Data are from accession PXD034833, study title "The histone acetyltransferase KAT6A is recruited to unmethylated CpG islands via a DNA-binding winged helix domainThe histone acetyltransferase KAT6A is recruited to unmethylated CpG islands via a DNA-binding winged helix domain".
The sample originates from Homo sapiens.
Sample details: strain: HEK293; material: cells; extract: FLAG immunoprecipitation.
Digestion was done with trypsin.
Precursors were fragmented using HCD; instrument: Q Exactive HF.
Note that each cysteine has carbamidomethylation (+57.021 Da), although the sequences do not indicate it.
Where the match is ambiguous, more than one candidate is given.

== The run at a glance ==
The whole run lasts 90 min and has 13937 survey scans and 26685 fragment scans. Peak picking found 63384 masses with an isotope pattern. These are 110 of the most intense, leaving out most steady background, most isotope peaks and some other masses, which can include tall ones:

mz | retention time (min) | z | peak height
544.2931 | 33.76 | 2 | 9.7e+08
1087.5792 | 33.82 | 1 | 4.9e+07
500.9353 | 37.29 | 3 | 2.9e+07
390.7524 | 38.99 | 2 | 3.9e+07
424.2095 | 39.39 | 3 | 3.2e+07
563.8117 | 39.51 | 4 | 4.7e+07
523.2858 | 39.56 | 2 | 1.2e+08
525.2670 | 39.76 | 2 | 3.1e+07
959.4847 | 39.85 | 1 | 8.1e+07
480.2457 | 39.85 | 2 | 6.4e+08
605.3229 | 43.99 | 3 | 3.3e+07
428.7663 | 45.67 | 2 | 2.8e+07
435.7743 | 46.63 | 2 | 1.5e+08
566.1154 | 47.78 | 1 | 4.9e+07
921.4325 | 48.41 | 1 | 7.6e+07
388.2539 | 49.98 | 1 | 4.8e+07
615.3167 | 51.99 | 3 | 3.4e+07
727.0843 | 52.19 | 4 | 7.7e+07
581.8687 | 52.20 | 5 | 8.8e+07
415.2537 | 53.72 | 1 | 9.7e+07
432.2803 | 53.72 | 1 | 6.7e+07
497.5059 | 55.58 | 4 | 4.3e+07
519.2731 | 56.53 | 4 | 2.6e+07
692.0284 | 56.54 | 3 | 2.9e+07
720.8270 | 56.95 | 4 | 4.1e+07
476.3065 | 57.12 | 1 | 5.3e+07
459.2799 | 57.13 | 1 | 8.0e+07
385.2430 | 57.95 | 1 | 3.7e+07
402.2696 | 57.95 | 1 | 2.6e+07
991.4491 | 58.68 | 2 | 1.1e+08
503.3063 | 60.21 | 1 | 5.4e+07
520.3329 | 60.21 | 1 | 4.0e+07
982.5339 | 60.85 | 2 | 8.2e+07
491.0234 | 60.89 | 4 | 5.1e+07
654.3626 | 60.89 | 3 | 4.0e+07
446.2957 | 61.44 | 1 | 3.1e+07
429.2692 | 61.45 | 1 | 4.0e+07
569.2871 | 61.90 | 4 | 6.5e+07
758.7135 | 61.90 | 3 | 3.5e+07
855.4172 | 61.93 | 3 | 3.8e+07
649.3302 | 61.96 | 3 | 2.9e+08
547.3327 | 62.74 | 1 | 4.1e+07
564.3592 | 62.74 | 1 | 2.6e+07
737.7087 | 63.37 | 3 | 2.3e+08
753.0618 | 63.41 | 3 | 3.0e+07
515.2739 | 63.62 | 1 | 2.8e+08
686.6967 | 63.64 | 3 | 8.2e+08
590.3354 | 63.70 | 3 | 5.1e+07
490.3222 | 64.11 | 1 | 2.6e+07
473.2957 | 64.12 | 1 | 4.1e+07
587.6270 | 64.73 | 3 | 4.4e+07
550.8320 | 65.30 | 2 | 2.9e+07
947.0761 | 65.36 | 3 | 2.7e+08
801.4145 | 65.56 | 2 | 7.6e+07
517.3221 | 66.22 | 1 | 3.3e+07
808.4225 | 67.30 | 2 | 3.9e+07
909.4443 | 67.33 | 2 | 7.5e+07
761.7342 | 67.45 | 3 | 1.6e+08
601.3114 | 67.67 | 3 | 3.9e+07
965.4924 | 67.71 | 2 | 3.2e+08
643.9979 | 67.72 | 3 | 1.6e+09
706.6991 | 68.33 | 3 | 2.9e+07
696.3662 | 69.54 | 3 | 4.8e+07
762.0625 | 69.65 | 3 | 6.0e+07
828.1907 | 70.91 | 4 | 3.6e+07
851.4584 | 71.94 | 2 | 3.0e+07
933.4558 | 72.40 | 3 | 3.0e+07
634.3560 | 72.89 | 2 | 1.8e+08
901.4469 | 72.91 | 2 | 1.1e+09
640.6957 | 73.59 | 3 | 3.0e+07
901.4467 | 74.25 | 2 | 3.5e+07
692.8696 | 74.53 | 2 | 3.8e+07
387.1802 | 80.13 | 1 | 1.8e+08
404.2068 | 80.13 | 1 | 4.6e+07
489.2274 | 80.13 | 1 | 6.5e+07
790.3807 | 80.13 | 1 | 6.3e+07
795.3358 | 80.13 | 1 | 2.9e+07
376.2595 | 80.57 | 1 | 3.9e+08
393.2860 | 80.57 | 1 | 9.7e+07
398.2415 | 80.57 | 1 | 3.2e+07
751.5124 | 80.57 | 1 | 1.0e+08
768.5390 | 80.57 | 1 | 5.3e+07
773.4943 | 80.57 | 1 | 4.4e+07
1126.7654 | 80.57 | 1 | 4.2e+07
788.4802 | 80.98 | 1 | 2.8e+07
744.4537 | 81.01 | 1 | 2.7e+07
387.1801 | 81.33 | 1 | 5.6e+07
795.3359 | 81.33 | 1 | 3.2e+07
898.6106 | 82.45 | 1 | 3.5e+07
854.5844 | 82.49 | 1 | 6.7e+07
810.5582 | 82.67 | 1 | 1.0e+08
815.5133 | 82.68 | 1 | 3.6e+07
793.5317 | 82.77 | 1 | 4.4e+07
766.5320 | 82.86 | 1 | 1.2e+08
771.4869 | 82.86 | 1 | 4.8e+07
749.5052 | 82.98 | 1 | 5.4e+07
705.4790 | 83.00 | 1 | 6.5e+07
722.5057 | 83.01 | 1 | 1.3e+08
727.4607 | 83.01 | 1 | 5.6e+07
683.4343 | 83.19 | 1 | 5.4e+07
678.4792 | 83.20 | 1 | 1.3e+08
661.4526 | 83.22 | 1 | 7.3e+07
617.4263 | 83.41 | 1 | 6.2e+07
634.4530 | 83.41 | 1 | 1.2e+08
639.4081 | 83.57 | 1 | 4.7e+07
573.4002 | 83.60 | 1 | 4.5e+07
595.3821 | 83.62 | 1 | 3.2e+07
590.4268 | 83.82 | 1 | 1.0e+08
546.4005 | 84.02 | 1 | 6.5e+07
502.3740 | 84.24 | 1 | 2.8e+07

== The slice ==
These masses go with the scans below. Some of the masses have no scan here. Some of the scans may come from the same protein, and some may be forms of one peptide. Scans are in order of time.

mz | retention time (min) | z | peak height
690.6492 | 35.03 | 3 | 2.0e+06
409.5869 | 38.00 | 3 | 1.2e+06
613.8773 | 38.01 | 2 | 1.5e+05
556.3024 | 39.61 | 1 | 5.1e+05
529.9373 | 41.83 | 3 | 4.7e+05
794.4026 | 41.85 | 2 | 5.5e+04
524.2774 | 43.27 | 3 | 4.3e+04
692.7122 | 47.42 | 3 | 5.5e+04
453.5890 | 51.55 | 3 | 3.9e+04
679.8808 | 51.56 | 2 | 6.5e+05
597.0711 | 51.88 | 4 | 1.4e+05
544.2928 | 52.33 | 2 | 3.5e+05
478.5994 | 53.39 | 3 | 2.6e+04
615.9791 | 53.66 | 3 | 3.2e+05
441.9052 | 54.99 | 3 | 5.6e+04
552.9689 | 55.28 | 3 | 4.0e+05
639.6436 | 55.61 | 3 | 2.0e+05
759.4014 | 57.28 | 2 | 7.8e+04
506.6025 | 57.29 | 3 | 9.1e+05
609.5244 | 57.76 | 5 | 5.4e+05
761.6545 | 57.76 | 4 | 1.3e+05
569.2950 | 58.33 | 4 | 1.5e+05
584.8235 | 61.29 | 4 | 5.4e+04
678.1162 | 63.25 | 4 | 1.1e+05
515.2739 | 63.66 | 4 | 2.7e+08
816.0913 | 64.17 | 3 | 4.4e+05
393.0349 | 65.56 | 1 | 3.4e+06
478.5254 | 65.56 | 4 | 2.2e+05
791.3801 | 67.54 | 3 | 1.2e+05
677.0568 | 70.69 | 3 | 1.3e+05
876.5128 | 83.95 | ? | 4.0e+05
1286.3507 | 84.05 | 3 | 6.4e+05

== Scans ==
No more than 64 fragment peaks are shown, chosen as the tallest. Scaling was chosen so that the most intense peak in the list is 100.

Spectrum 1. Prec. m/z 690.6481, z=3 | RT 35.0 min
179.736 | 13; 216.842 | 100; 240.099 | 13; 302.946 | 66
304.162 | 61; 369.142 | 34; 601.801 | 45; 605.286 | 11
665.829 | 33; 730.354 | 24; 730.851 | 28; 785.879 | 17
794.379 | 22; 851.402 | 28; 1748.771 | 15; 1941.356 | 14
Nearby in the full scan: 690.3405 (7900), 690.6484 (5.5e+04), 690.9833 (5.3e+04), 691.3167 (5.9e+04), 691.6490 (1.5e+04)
Candidate sequences: unassigned

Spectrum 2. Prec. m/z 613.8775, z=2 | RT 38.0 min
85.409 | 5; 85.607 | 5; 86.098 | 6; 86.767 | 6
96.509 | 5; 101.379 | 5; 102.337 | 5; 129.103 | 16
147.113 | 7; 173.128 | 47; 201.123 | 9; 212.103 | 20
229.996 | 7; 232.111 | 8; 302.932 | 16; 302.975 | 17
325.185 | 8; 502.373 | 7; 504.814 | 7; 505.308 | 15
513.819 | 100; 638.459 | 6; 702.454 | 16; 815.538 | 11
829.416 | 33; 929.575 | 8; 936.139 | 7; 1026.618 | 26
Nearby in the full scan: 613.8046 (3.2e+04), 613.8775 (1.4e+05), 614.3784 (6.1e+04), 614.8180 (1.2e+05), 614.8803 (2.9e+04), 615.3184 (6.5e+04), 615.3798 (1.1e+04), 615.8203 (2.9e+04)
Candidate sequences:
1. SIPNLAEVKKK [99%]
Source protein: Protein deacetylase HDAC6 (HDAC6, Q9UBN7)
Fragment matches:
85.409 | 5 = none; 85.607 | 5 = none; 86.098 | 6 = immonium L/I; 86.767 | 6 = none
96.509 | 5 = none; 101.379 | 5 = none; 102.337 | 5 = none; 129.103 | 16 = y1-H2O
147.113 | 7 = y1; 173.128 | 47 = a2; 201.123 | 9 = b2; 212.103 | 20 = internal-PN
229.996 | 7 = none; 232.111 | 8 = none; 302.932 | 16 = none; 302.975 | 17 = none
325.185 | 8 = internal-IPN; 502.373 | 7 = y4; 504.814 | 7 = y9-H2O++; 505.308 | 15 = y9-NH3++
513.819 | 100 = y9++; 638.459 | 6 = none; 702.454 | 16 = y6; 815.538 | 11 = y7
829.416 | 33 = none; 929.575 | 8 = y8; 936.139 | 7 = none; 1026.618 | 26 = y9

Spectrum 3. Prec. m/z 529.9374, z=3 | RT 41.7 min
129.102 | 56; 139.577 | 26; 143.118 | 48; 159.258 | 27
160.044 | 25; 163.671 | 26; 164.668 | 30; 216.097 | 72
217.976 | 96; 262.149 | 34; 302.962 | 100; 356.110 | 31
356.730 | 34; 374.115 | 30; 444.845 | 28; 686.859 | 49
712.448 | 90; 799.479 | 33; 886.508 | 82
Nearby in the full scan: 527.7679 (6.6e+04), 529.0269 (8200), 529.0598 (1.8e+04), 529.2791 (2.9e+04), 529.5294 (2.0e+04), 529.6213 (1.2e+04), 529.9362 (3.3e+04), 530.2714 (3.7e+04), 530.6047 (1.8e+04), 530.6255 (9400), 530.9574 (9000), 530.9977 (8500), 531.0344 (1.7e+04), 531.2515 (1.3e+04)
Candidate sequences:
1. SQEDEISSPVNKVR [90%]
Source protein: Telomere-associated protein RIF1 (RIF1, Q5UIP0)
Fragment matches:
129.102 | 56 = none; 139.577 | 26 = none; 143.118 | 48 = none; 159.258 | 27 = none
160.044 | 25 = none; 163.671 | 26 = none; 164.668 | 30 = none; 216.097 | 72 = b2
217.976 | 96 = none; 262.149 | 34 = none; 302.962 | 100 = none; 356.110 | 31 = none
356.730 | 34 = y6++; 374.115 | 30 = none; 444.845 | 28 = none; 686.859 | 49 = y12++
712.448 | 90 = y6; 799.479 | 33 = y7; 886.508 | 82 = y8

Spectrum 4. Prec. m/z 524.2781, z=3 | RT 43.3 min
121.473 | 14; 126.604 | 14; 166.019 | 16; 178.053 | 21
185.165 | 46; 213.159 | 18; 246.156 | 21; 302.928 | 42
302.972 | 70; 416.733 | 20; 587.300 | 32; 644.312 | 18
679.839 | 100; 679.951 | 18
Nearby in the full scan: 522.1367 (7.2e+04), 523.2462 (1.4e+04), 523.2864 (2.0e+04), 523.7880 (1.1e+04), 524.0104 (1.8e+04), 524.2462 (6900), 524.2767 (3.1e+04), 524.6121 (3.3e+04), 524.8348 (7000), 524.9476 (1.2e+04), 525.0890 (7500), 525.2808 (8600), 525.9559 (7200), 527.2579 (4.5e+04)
Candidate sequences:
1. IVANPEDTRSLEAR [90%]
Source protein: Small ribosomal subunit protein uS15m (MRPS15, P82914)
Fragment matches:
121.473 | 14 = none; 126.604 | 14 = none; 166.019 | 16 = none; 178.053 | 21 = none
185.165 | 46 = a2; 213.159 | 18 = b2; 246.156 | 21 = y2; 302.928 | 42 = none
302.972 | 70 = none; 416.733 | 20 = y7++; 587.300 | 32 = y10++; 644.312 | 18 = y11++
679.839 | 100 = y12++; 679.951 | 18 = none

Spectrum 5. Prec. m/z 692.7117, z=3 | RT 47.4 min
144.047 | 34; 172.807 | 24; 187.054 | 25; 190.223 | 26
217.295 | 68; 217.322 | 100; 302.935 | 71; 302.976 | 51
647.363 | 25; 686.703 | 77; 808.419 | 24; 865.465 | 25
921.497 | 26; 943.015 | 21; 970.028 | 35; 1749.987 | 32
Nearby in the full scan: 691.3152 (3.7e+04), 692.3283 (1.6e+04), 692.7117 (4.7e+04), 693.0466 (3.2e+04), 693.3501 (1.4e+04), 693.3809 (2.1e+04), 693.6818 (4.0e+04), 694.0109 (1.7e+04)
Candidate sequences:
1. HPLLSSGGPQSPLRGSTGSLK [60%]
Source protein: Calmodulin-regulated spectrin-associated protein 3 (CAMSAP3, Q9P1Y5), if the peptide is right
Fragment matches:
144.047 | 34 = none; 172.807 | 24 = none; 187.054 | 25 = none; 190.223 | 26 = none
217.295 | 68 = none; 217.322 | 100 = none; 302.935 | 71 = none; 302.976 | 51 = none
647.363 | 25 = none; 686.703 | 77 = prec-H2O+++; 808.419 | 24 = y17++; 865.465 | 25 = b18++
921.497 | 26 = y19++; 943.015 | 21 = none; 970.028 | 35 = y20++; 1749.987 | 32 = none

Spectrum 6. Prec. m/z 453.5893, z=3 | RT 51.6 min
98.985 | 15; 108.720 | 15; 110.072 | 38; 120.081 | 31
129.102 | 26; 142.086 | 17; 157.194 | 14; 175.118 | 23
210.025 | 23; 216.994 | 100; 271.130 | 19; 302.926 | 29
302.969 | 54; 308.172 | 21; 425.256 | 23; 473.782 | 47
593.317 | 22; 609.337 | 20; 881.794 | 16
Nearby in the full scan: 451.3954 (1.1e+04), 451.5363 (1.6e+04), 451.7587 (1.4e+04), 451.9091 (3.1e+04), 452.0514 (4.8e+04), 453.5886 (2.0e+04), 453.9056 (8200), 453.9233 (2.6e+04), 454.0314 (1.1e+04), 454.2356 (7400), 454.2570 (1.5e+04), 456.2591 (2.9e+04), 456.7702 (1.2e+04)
Candidate sequences:
1. (+42.01)-VEAAPPGPGPLRR [90%]
Source protein: Calmodulin-regulated spectrin-associated protein 3 (CAMSAP3, Q9P1Y5)
Fragment matches:
98.985 | 15 = none; 108.720 | 15 = none; 110.072 | 38 = none; 120.081 | 31 = none
129.102 | 26 = none; 142.086 | 17 = b1; 157.194 | 14 = none; 175.118 | 23 = y1
210.025 | 23 = none; 216.994 | 100 = none; 271.130 | 19 = b2; 302.926 | 29 = none
302.969 | 54 = none; 308.172 | 21 = none; 425.256 | 23 = y8++; 473.782 | 47 = y9++
593.317 | 22 = none; 609.337 | 20 = y12++; 881.794 | 16 = none

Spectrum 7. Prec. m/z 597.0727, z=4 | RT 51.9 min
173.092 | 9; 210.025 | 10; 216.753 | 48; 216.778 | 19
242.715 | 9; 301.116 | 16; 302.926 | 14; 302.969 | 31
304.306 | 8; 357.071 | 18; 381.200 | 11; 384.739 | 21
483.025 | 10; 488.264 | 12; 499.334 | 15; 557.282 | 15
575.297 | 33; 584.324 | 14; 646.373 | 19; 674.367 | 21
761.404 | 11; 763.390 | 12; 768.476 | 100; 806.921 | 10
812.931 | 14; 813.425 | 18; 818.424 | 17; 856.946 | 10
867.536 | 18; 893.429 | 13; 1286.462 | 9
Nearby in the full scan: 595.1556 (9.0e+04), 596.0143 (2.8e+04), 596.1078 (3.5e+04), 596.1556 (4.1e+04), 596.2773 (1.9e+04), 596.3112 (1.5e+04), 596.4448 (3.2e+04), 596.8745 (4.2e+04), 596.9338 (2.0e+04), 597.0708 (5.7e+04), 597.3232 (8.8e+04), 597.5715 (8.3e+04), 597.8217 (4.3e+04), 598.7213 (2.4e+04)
Candidate sequences:
1. RSLMSVSGAETVNGEVPATPVKR [90%]
Source protein: RELT-like protein 1 (RELL1, Q8IUW5)
Fragment matches:
173.092 | 9 = internal-AT; 210.025 | 10 = none; 216.753 | 48 = none; 216.778 | 19 = none
242.715 | 9 = none; 301.116 | 16 = internal-NGE; 302.926 | 14 = none; 302.969 | 31 = none
304.306 | 8 = none; 357.071 | 18 = none; 381.200 | 11 = b7++; 384.739 | 21 = y7++
483.025 | 10 = none; 488.264 | 12 = b4; 499.334 | 15 = y4; 557.282 | 15 = b5-H2O
575.297 | 33 = b5; 584.324 | 14 = y11++; 646.373 | 19 = a6; 674.367 | 21 = b6
761.404 | 11 = b7; 763.390 | 12 = none; 768.476 | 100 = y7; 806.921 | 10 = none
812.931 | 14 = y16++; 813.425 | 18 = none; 818.424 | 17 = b8; 856.946 | 10 = none
867.536 | 18 = y8; 893.429 | 13 = b18++; 1286.462 | 9 = none

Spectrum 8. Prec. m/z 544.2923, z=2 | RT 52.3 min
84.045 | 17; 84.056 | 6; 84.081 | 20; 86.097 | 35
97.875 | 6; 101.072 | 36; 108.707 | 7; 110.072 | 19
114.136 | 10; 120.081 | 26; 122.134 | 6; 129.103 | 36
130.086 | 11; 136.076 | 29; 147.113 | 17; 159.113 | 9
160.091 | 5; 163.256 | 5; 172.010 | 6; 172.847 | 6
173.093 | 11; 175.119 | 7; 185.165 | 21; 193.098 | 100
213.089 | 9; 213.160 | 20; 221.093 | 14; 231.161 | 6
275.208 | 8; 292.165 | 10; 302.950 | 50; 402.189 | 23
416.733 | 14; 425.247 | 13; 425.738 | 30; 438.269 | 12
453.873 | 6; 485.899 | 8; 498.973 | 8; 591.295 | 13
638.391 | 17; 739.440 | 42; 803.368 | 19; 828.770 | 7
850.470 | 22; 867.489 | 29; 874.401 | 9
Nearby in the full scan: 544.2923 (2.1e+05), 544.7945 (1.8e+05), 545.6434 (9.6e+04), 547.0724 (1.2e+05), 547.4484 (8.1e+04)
Candidate sequences: no reliable match

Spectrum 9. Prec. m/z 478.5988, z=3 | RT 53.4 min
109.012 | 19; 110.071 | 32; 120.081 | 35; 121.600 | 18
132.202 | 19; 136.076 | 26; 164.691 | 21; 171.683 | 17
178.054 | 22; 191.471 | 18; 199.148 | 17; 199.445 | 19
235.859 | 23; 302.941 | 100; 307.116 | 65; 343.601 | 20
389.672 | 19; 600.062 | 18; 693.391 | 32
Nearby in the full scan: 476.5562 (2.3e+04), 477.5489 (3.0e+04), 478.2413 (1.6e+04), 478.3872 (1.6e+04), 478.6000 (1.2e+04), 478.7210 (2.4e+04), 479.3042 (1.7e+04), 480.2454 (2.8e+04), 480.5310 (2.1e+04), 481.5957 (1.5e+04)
Candidate sequences: not identified

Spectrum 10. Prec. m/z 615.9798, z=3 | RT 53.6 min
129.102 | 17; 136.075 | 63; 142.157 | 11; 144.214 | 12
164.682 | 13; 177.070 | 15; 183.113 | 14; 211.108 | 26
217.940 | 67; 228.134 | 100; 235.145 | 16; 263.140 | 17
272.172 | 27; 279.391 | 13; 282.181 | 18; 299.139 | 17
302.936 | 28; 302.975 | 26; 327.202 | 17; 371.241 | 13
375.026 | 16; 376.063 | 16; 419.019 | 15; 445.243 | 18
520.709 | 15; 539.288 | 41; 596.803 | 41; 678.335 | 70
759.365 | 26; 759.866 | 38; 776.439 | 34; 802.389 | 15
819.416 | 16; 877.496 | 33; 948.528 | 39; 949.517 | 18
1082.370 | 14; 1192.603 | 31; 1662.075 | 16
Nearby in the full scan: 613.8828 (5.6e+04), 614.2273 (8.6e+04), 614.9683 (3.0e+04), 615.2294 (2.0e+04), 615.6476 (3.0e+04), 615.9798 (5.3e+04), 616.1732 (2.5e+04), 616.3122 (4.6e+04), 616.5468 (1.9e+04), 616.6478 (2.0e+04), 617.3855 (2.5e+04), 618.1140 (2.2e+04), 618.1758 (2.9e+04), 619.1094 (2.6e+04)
Candidate sequences: unidentified

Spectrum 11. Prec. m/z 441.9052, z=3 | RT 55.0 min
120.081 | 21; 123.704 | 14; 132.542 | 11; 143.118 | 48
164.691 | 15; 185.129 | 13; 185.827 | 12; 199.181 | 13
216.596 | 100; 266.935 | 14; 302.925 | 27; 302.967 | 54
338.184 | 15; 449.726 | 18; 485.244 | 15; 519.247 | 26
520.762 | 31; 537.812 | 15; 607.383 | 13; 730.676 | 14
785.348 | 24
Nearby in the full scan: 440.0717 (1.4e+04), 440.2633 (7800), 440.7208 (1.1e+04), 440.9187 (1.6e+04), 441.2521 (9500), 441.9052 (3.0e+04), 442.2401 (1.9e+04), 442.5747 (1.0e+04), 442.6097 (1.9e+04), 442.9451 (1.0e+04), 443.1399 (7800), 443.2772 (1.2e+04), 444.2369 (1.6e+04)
Candidate sequences:
1. GLLAALEHSEQR [90%]
Source protein: Regulator of telomere elongation helicase 1 (RTEL1, Q9NZ71)
Fragment matches:
120.081 | 21 = none; 123.704 | 14 = none; 132.542 | 11 = none; 143.118 | 48 = a2
164.691 | 15 = none; 185.129 | 13 = none; 185.827 | 12 = none; 199.181 | 13 = none
216.596 | 100 = none; 266.935 | 14 = none; 302.925 | 27 = none; 302.967 | 54 = none
338.184 | 15 = none; 449.726 | 18 = y7++; 485.244 | 15 = y8++; 519.247 | 26 = y4
520.762 | 31 = y9++; 537.812 | 15 = none; 607.383 | 13 = none; 730.676 | 14 = none
785.348 | 24 = y6

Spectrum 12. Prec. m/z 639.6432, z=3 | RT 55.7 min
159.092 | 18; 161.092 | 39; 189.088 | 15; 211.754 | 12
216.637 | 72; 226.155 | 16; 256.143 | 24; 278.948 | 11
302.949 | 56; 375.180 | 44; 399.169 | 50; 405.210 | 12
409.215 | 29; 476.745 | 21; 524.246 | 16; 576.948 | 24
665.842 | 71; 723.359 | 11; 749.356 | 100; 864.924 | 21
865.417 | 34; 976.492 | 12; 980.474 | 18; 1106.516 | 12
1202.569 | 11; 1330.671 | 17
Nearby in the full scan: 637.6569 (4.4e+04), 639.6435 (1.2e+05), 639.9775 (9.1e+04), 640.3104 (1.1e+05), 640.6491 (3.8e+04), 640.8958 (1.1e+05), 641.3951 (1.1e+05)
Candidate sequences:
1. TSPWDPKENLPQDYAR [90%]
Source protein: Pre-rRNA-processing protein TSR1 homolog (TSR1, Q2NL82)
Fragment matches:
159.092 | 18 = immonium W; 161.092 | 39 = a2; 189.088 | 15 = b2; 211.754 | 12 = none
216.637 | 72 = none; 226.155 | 16 = internal-PK; 256.143 | 24 = none; 278.948 | 11 = none
302.949 | 56 = none; 375.180 | 44 = y6++; 399.169 | 50 = internal-PWD; 405.210 | 12 = none
409.215 | 29 = y3; 476.745 | 21 = none; 524.246 | 16 = y4; 576.948 | 24 = y14+++
665.842 | 71 = y11++; 723.359 | 11 = y12++; 749.356 | 100 = y6; 864.924 | 21 = y14++
865.417 | 34 = none; 976.492 | 12 = y8; 980.474 | 18 = none; 1106.516 | 12 = none
1202.569 | 11 = none; 1330.671 | 17 = y11

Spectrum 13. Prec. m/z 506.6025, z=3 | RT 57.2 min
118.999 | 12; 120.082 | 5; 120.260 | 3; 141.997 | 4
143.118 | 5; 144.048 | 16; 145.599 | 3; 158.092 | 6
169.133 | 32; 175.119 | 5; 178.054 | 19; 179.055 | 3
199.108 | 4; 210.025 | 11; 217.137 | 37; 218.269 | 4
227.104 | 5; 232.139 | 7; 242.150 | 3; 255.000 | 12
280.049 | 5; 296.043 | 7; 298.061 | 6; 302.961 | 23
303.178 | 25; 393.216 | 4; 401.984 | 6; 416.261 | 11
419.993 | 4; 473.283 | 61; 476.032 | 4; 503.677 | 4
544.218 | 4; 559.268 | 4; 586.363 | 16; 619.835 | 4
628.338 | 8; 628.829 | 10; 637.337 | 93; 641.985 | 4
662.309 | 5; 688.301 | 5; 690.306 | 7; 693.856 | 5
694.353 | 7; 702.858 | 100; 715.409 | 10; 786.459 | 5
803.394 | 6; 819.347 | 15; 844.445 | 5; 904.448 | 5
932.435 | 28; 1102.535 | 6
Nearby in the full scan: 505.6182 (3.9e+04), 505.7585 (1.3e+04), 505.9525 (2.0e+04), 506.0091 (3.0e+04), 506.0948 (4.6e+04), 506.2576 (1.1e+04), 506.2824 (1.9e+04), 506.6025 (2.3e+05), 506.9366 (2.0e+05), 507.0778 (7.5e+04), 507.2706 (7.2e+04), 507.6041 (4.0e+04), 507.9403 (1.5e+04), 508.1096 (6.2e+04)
Candidate sequences:
1. IMCRLEELGLAGR [99%]
Source protein: Protein deacetylase HDAC6 (HDAC6, Q9UBN7)
Fragment matches:
118.999 | 12 = none; 120.082 | 5 = none; 120.260 | 3 = none; 141.997 | 4 = none
143.118 | 5 = none; 144.048 | 16 = none; 145.599 | 3 = none; 158.092 | 6 = y1-NH3
169.133 | 32 = none; 175.119 | 5 = y1; 178.054 | 19 = none; 179.055 | 3 = none
199.108 | 4 = none; 210.025 | 11 = none; 217.137 | 37 = a2; 218.269 | 4 = none
227.104 | 5 = none; 232.139 | 7 = y2; 242.150 | 3 = internal-GLA; 255.000 | 12 = none
280.049 | 5 = none; 296.043 | 7 = none; 298.061 | 6 = none; 302.961 | 23 = none
303.178 | 25 = y3; 393.216 | 4 = none; 401.984 | 6 = none; 416.261 | 11 = y4
419.993 | 4 = none; 473.283 | 61 = y5; 476.032 | 4 = none; 503.677 | 4 = none
544.218 | 4 = none; 559.268 | 4 = internal-CRLE; 586.363 | 16 = y6; 619.835 | 4 = none
628.338 | 8 = y11-H2O++; 628.829 | 10 = y11-NH3++; 637.337 | 93 = y11++; 641.985 | 4 = none
662.309 | 5 = none; 688.301 | 5 = none; 690.306 | 7 = none; 693.856 | 5 = y12-H2O++
694.353 | 7 = y12-NH3++; 702.858 | 100 = y12++; 715.409 | 10 = y7; 786.459 | 5 = none
803.394 | 6 = b6; 819.347 | 15 = none; 844.445 | 5 = y8; 904.448 | 5 = none
932.435 | 28 = b7; 1102.535 | 6 = b9

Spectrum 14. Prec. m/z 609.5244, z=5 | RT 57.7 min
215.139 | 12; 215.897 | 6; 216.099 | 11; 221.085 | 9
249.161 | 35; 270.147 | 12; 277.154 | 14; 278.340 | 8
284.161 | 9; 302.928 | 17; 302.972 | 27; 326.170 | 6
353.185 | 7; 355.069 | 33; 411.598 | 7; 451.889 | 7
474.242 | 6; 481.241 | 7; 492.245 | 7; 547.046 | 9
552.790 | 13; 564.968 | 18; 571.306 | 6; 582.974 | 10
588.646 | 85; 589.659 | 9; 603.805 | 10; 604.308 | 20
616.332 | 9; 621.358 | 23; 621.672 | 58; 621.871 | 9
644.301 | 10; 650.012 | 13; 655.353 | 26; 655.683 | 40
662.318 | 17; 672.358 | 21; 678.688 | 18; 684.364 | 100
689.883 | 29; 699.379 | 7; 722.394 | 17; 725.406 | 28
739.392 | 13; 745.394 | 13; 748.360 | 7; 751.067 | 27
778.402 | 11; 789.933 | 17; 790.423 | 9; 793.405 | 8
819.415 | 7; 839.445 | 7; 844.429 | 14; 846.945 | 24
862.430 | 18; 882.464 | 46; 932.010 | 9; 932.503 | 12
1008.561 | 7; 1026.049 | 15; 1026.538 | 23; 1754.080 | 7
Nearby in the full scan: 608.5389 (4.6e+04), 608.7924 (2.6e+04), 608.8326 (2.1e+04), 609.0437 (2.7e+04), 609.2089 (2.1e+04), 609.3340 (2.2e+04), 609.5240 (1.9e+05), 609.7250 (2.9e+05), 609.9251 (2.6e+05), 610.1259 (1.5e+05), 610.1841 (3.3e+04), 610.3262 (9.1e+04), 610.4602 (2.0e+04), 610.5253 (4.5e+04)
Candidate sequences:
1. IYSQSTLSLSTVANEAHNNLGVKRPTSR [90%]
Source protein: Calmodulin-regulated spectrin-associated protein 3 (CAMSAP3, Q9P1Y5)
Fragment matches:
215.139 | 12 = internal-TL; 215.897 | 6 = none; 216.099 | 11 = internal-SQ; 221.085 | 9 = none
249.161 | 35 = a2; 270.147 | 12 = none; 277.154 | 14 = b2; 278.340 | 8 = none
284.161 | 9 = none; 302.928 | 17 = none; 302.972 | 27 = none; 326.170 | 6 = none
353.185 | 7 = none; 355.069 | 33 = none; 411.598 | 7 = none; 451.889 | 7 = none
474.242 | 6 = b4-H2O; 481.241 | 7 = none; 492.245 | 7 = b4; 547.046 | 9 = none
552.790 | 13 = none; 564.968 | 18 = y15+++; 571.306 | 6 = none; 582.974 | 10 = none
588.646 | 85 = y16+++; 589.659 | 9 = none; 603.805 | 10 = none; 604.308 | 20 = none
616.332 | 9 = none; 621.358 | 23 = y11++; 621.672 | 58 = y17+++; 621.871 | 9 = none
644.301 | 10 = none; 650.012 | 13 = none; 655.353 | 26 = y18+++; 655.683 | 40 = y18+++ 13C
662.318 | 17 = b6-H2O; 672.358 | 21 = none; 678.688 | 18 = none; 684.364 | 100 = y19+++
689.883 | 29 = y12++; 699.379 | 7 = none; 722.394 | 17 = none; 725.406 | 28 = y13++
739.392 | 13 = none; 745.394 | 13 = none; 748.360 | 7 = none; 751.067 | 27 = y21+++
778.402 | 11 = none; 789.933 | 17 = y14++; 790.423 | 9 = none; 793.405 | 8 = b7
819.415 | 7 = none; 839.445 | 7 = none; 844.429 | 14 = none; 846.945 | 24 = y15++
862.430 | 18 = b8-H2O; 882.464 | 46 = y16++; 932.010 | 9 = y17++; 932.503 | 12 = y17++ 13C
1008.561 | 7 = none; 1026.049 | 15 = y19++; 1026.538 | 23 = none; 1754.080 | 7 = none

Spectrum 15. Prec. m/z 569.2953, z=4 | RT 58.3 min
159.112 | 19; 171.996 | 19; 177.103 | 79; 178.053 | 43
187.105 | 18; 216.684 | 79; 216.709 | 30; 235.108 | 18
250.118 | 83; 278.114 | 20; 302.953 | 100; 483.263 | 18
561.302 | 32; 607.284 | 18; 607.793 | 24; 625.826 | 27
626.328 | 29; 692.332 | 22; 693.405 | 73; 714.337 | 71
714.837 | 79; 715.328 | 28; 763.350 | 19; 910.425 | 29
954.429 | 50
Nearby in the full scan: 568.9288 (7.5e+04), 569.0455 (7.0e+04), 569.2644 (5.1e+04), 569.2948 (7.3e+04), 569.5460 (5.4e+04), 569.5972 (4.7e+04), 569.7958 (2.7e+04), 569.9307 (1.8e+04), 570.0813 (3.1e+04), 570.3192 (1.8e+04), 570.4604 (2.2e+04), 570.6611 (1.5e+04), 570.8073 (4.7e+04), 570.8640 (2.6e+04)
Candidate sequences: none found

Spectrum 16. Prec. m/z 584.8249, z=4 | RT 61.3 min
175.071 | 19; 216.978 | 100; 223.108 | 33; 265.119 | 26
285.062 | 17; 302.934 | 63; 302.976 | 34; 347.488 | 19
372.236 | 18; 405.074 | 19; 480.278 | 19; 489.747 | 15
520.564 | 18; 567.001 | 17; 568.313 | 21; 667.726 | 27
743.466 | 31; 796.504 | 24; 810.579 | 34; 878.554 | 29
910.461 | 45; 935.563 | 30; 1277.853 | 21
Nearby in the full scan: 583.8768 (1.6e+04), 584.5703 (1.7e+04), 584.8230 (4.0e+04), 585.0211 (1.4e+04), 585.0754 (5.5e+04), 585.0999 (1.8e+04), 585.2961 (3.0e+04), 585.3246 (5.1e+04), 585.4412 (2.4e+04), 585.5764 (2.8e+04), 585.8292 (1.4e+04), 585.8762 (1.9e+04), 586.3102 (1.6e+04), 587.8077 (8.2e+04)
Candidate sequences:
1. SSYEDYADKPLEKPLKLVLK [90%]
Source protein: Bromodomain-containing protein 9 (BRD9, Q9H8M2)
Fragment matches:
175.071 | 19 = b2; 216.978 | 100 = none; 223.108 | 33 = none; 265.119 | 26 = none
285.062 | 17 = none; 302.934 | 63 = none; 302.976 | 34 = none; 347.488 | 19 = none
372.236 | 18 = none; 405.074 | 19 = none; 480.278 | 19 = none; 489.747 | 15 = none
520.564 | 18 = none; 567.001 | 17 = none; 568.313 | 21 = none; 667.726 | 27 = none
743.466 | 31 = none; 796.504 | 24 = y14++; 810.579 | 34 = y7; 878.554 | 29 = none
910.461 | 45 = none; 935.563 | 30 = y16++; 1277.853 | 21 = y11

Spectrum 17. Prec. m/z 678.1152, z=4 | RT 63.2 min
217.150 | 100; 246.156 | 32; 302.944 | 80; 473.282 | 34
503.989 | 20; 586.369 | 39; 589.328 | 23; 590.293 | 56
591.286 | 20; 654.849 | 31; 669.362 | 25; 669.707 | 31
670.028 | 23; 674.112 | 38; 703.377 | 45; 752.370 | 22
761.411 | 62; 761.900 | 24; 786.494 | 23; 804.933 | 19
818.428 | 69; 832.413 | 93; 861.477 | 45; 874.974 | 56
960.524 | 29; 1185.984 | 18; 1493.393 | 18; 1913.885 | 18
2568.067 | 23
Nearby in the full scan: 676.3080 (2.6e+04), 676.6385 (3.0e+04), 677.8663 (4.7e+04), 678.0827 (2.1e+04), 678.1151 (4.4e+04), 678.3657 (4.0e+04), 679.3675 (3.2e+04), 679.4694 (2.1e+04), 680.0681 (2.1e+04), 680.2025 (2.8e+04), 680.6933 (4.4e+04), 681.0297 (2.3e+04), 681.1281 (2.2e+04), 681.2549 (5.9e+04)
Candidate sequences:
1. NLRPNRQLANMVNNLKEISQEAR as its M+1 isotope [90%]
Source protein: E3 ubiquitin-protein ligase TRIM21 (TRIM21, P19474)
Fragment matches:
217.150 | 100 = none; 246.156 | 32 = y2; 302.944 | 80 = none; 473.282 | 34 = none
503.989 | 20 = none; 586.369 | 39 = none; 589.328 | 23 = b10++; 590.293 | 56 = y5
591.286 | 20 = none; 654.849 | 31 = b11++; 669.362 | 25 = b17+++; 669.707 | 31 = none
670.028 | 23 = none; 674.112 | 38 = none; 703.377 | 45 = y6; 752.370 | 22 = none
761.411 | 62 = b13++; 761.900 | 24 = none; 786.494 | 23 = none; 804.933 | 19 = none
818.428 | 69 = b14++; 832.413 | 93 = y7; 861.477 | 45 = b7-H2O; 874.974 | 56 = b15++
960.524 | 29 = y8; 1185.984 | 18 = none; 1493.393 | 18 = none; 1913.885 | 18 = none
2568.067 | 23 = none

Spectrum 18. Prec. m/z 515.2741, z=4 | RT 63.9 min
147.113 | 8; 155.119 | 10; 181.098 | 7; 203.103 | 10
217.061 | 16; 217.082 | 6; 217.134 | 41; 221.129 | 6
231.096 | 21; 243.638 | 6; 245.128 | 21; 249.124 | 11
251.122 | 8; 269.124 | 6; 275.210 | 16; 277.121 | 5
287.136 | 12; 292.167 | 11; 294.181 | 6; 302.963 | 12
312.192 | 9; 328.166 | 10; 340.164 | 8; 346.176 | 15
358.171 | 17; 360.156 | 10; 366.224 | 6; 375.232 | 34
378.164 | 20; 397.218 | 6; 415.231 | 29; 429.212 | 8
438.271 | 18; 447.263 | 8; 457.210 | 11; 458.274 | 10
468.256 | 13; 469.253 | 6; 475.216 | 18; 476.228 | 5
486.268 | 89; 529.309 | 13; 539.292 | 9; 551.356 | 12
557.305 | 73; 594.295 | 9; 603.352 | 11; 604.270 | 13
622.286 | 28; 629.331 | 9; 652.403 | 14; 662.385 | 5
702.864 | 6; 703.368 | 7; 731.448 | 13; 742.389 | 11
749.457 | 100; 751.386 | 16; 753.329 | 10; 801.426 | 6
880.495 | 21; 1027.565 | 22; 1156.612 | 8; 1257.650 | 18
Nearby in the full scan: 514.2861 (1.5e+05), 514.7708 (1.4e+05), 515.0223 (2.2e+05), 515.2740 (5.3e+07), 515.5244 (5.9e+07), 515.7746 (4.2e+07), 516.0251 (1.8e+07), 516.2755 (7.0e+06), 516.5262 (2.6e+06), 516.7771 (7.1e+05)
Candidate sequences: no peptide assigned

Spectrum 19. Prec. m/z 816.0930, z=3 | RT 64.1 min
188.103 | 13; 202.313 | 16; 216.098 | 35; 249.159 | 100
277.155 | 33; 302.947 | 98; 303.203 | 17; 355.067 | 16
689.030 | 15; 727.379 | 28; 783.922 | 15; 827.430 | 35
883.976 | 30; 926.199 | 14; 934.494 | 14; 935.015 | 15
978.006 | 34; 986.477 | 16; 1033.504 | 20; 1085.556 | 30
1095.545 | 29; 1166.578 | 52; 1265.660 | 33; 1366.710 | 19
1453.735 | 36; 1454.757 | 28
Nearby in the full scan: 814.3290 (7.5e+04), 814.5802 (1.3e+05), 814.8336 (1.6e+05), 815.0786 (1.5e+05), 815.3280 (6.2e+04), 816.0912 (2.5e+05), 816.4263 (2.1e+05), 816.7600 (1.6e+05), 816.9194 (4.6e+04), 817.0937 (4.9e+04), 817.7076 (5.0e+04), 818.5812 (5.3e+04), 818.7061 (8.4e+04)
Candidate sequences:
1. IYSQSTLSLSTVANEAHNNLGVK [99%]
Source protein: Calmodulin-regulated spectrin-associated protein 3 (CAMSAP3, Q9P1Y5)
Fragment matches:
188.103 | 13 = internal-SQ-CO; 202.313 | 16 = none; 216.098 | 35 = internal-SQ; 249.159 | 100 = a2
277.155 | 33 = b2; 302.947 | 98 = none; 303.203 | 17 = y3; 355.067 | 16 = none
689.030 | 15 = none; 727.379 | 28 = y14++; 783.922 | 15 = y15++; 827.430 | 35 = y16++
883.976 | 30 = y17++; 926.199 | 14 = none; 934.494 | 14 = y18++; 935.015 | 15 = none
978.006 | 34 = y19++; 986.477 | 16 = none; 1033.504 | 20 = none; 1085.556 | 30 = y21++
1095.545 | 29 = y10; 1166.578 | 52 = y11; 1265.660 | 33 = y12; 1366.710 | 19 = y13
1453.735 | 36 = y14; 1454.757 | 28 = none

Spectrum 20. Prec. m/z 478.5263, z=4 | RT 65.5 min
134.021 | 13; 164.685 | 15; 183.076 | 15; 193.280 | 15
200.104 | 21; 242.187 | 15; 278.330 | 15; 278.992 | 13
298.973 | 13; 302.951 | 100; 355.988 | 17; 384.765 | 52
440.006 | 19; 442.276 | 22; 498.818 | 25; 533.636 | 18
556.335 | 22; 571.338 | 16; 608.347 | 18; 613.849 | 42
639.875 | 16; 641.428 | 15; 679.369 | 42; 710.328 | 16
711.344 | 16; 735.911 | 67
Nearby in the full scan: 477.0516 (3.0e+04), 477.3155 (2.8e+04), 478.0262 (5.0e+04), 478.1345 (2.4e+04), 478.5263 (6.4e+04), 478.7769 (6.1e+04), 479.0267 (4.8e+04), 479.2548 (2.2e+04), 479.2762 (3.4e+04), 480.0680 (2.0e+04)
Candidate sequences:
1. AQLKLMDDLDKVLRPR [99%]
Source protein: Calmodulin-regulated spectrin-associated protein 3 (CAMSAP3, Q9P1Y5)
Fragment matches:
134.021 | 13 = none; 164.685 | 15 = none; 183.076 | 15 = b2-NH3; 193.280 | 15 = none
200.104 | 21 = b2; 242.187 | 15 = internal-LK; 278.330 | 15 = none; 278.992 | 13 = none
298.973 | 13 = none; 302.951 | 100 = none; 355.988 | 17 = none; 384.765 | 52 = y6++
440.006 | 19 = none; 442.276 | 22 = y7++; 498.818 | 25 = y8++; 533.636 | 18 = y13+++
556.335 | 22 = y9++; 571.338 | 16 = y14+++; 608.347 | 18 = none; 613.849 | 42 = y10++
639.875 | 16 = none; 641.428 | 15 = none; 679.369 | 42 = y11++; 710.328 | 16 = none
711.344 | 16 = none; 735.911 | 67 = y12++

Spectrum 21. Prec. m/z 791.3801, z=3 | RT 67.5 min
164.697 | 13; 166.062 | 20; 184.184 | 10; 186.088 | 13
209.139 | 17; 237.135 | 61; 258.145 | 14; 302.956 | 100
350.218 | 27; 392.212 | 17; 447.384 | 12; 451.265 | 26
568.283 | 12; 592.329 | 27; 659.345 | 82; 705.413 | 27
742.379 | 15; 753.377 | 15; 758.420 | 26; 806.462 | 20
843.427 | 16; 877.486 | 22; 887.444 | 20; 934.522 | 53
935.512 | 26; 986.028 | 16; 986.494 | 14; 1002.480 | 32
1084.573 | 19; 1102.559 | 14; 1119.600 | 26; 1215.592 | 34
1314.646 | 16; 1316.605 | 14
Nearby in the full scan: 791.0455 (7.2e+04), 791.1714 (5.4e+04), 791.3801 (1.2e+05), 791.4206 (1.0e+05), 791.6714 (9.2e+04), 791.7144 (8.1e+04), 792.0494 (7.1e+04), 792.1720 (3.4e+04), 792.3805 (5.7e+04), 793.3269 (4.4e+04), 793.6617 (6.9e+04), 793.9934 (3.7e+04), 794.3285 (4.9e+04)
Candidate sequences:
1. QDVLCLCFSPSEETLVASTSK as its M+1 isotope [60%]
Source protein: Cilia- and flagella-associated protein 57 (CFAP57, Q96MR6), if the peptide is right
Fragment matches:
164.697 | 13 = none; 166.062 | 20 = none; 184.184 | 10 = none; 186.088 | 13 = none
209.139 | 17 = none; 237.135 | 61 = none; 258.145 | 14 = none; 302.956 | 100 = none
350.218 | 27 = none; 392.212 | 17 = none; 447.384 | 12 = none; 451.265 | 26 = none
568.283 | 12 = none; 592.329 | 27 = y6; 659.345 | 82 = none; 705.413 | 27 = y7
742.379 | 15 = none; 753.377 | 15 = none; 758.420 | 26 = none; 806.462 | 20 = y8
843.427 | 16 = none; 877.486 | 22 = none; 887.444 | 20 = none; 934.522 | 53 = none
935.512 | 26 = y9; 986.028 | 16 = none; 986.494 | 14 = none; 1002.480 | 32 = none
1084.573 | 19 = none; 1102.559 | 14 = none; 1119.600 | 26 = none; 1215.592 | 34 = none
1314.646 | 16 = none; 1316.605 | 14 = none

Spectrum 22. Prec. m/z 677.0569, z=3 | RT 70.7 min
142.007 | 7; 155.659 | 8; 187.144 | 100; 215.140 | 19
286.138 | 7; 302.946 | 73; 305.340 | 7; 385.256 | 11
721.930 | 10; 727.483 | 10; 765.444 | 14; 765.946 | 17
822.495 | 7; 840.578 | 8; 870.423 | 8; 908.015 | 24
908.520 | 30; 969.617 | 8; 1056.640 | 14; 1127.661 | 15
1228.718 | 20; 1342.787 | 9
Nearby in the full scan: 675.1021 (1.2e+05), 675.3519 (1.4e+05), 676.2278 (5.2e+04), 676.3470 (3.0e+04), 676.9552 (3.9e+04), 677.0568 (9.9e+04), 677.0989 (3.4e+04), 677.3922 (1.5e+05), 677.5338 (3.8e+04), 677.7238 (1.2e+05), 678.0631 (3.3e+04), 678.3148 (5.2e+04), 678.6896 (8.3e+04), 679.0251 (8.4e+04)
Candidate sequences:
1. TIGDLSTLTASEIKTLPIR [99%]
Source protein: Telomere-associated protein RIF1 (RIF1, Q5UIP0)
Fragment matches:
142.007 | 7 = none; 155.659 | 8 = none; 187.144 | 100 = a2; 215.140 | 19 = b2
286.138 | 7 = internal-IGD; 302.946 | 73 = none; 305.340 | 7 = none; 385.256 | 11 = y3
721.930 | 10 = y13++; 727.483 | 10 = y6; 765.444 | 14 = y14++; 765.946 | 17 = y14++ 13C
822.495 | 7 = none; 840.578 | 8 = y7; 870.423 | 8 = none; 908.015 | 24 = y17++
908.520 | 30 = y17++ 13C; 969.617 | 8 = y8; 1056.640 | 14 = y9; 1127.661 | 15 = y10
1228.718 | 20 = y11; 1342.787 | 9 = none

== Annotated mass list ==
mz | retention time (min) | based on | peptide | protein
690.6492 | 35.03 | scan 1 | unassigned | -
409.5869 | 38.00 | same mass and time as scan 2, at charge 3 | SIPNLAEVKKK | HDAC6
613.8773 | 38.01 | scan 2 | SIPNLAEVKKK | HDAC6
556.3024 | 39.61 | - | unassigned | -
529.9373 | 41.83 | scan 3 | SQEDEISSPVNKVR | RIF1
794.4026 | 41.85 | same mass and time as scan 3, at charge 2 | SQEDEISSPVNKVR | RIF1
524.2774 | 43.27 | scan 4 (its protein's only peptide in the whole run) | IVANPEDTRSLEAR | MRPS15 (rests on one peptide)
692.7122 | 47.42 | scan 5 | HPLLSSGGPQSPLRGSTGSLK (uncertain) | CAMSAP3, if the peptide is right
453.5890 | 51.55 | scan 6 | (+42.01)-VEAAPPGPGPLRR | CAMSAP3
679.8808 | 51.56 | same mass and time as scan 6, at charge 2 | (+42.01)-VEAAPPGPGPLRR | CAMSAP3
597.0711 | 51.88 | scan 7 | RSLMSVSGAETVNGEVPATPVKR | RELL1
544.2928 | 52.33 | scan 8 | unassigned | -
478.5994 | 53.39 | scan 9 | unassigned | -
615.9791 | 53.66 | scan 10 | unassigned | -
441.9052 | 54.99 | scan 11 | GLLAALEHSEQR | RTEL1
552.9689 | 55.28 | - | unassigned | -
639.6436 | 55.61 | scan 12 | TSPWDPKENLPQDYAR | TSR1
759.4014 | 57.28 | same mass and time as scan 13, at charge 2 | IMCRLEELGLAGR | HDAC6
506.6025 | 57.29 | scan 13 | IMCRLEELGLAGR | HDAC6
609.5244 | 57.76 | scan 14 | IYSQSTLSLSTVANEAHNNLGVKRPTSR | CAMSAP3
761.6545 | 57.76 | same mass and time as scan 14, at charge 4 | IYSQSTLSLSTVANEAHNNLGVKRPTSR | CAMSAP3
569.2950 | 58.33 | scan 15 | unassigned | -
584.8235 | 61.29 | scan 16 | SSYEDYADKPLEKPLKLVLK | BRD9
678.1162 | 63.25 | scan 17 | NLRPNRQLANMVNNLKEISQEAR as its M+1 isotope | TRIM21
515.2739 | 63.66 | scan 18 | unassigned | -
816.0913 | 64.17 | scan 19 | IYSQSTLSLSTVANEAHNNLGVK | CAMSAP3
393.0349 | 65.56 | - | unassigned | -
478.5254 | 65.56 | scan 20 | AQLKLMDDLDKVLRPR | CAMSAP3
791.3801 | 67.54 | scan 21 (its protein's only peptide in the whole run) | QDVLCLCFSPSEETLVASTSK as its M+1 isotope (uncertain) | CFAP57, if the peptide is right (rests on one peptide)
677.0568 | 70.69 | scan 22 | TIGDLSTLTASEIKTLPIR | RIF1
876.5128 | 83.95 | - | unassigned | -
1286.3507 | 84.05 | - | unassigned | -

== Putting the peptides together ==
- Scans 2 and 13: 2 peptides of Protein deacetylase HDAC6 (HDAC6, Q9UBN7). These scans cover residues 43-53 and 510-522 of its 1215 residues.
- Scans 3 and 22: 2 peptides of Telomere-associated protein RIF1 (RIF1, Q5UIP0). These scans cover residues 2189-2202 and 2329-2347 of its 2472 residues.
- Scans 6, 14, 19 and 20: 4 peptides of Calmodulin-regulated spectrin-associated protein 3 (CAMSAP3, Q9P1Y5). These scans cover residues 2-14, 986-1001 and 1044-1071 of its 1249 residues. Scan 5 may belong here too.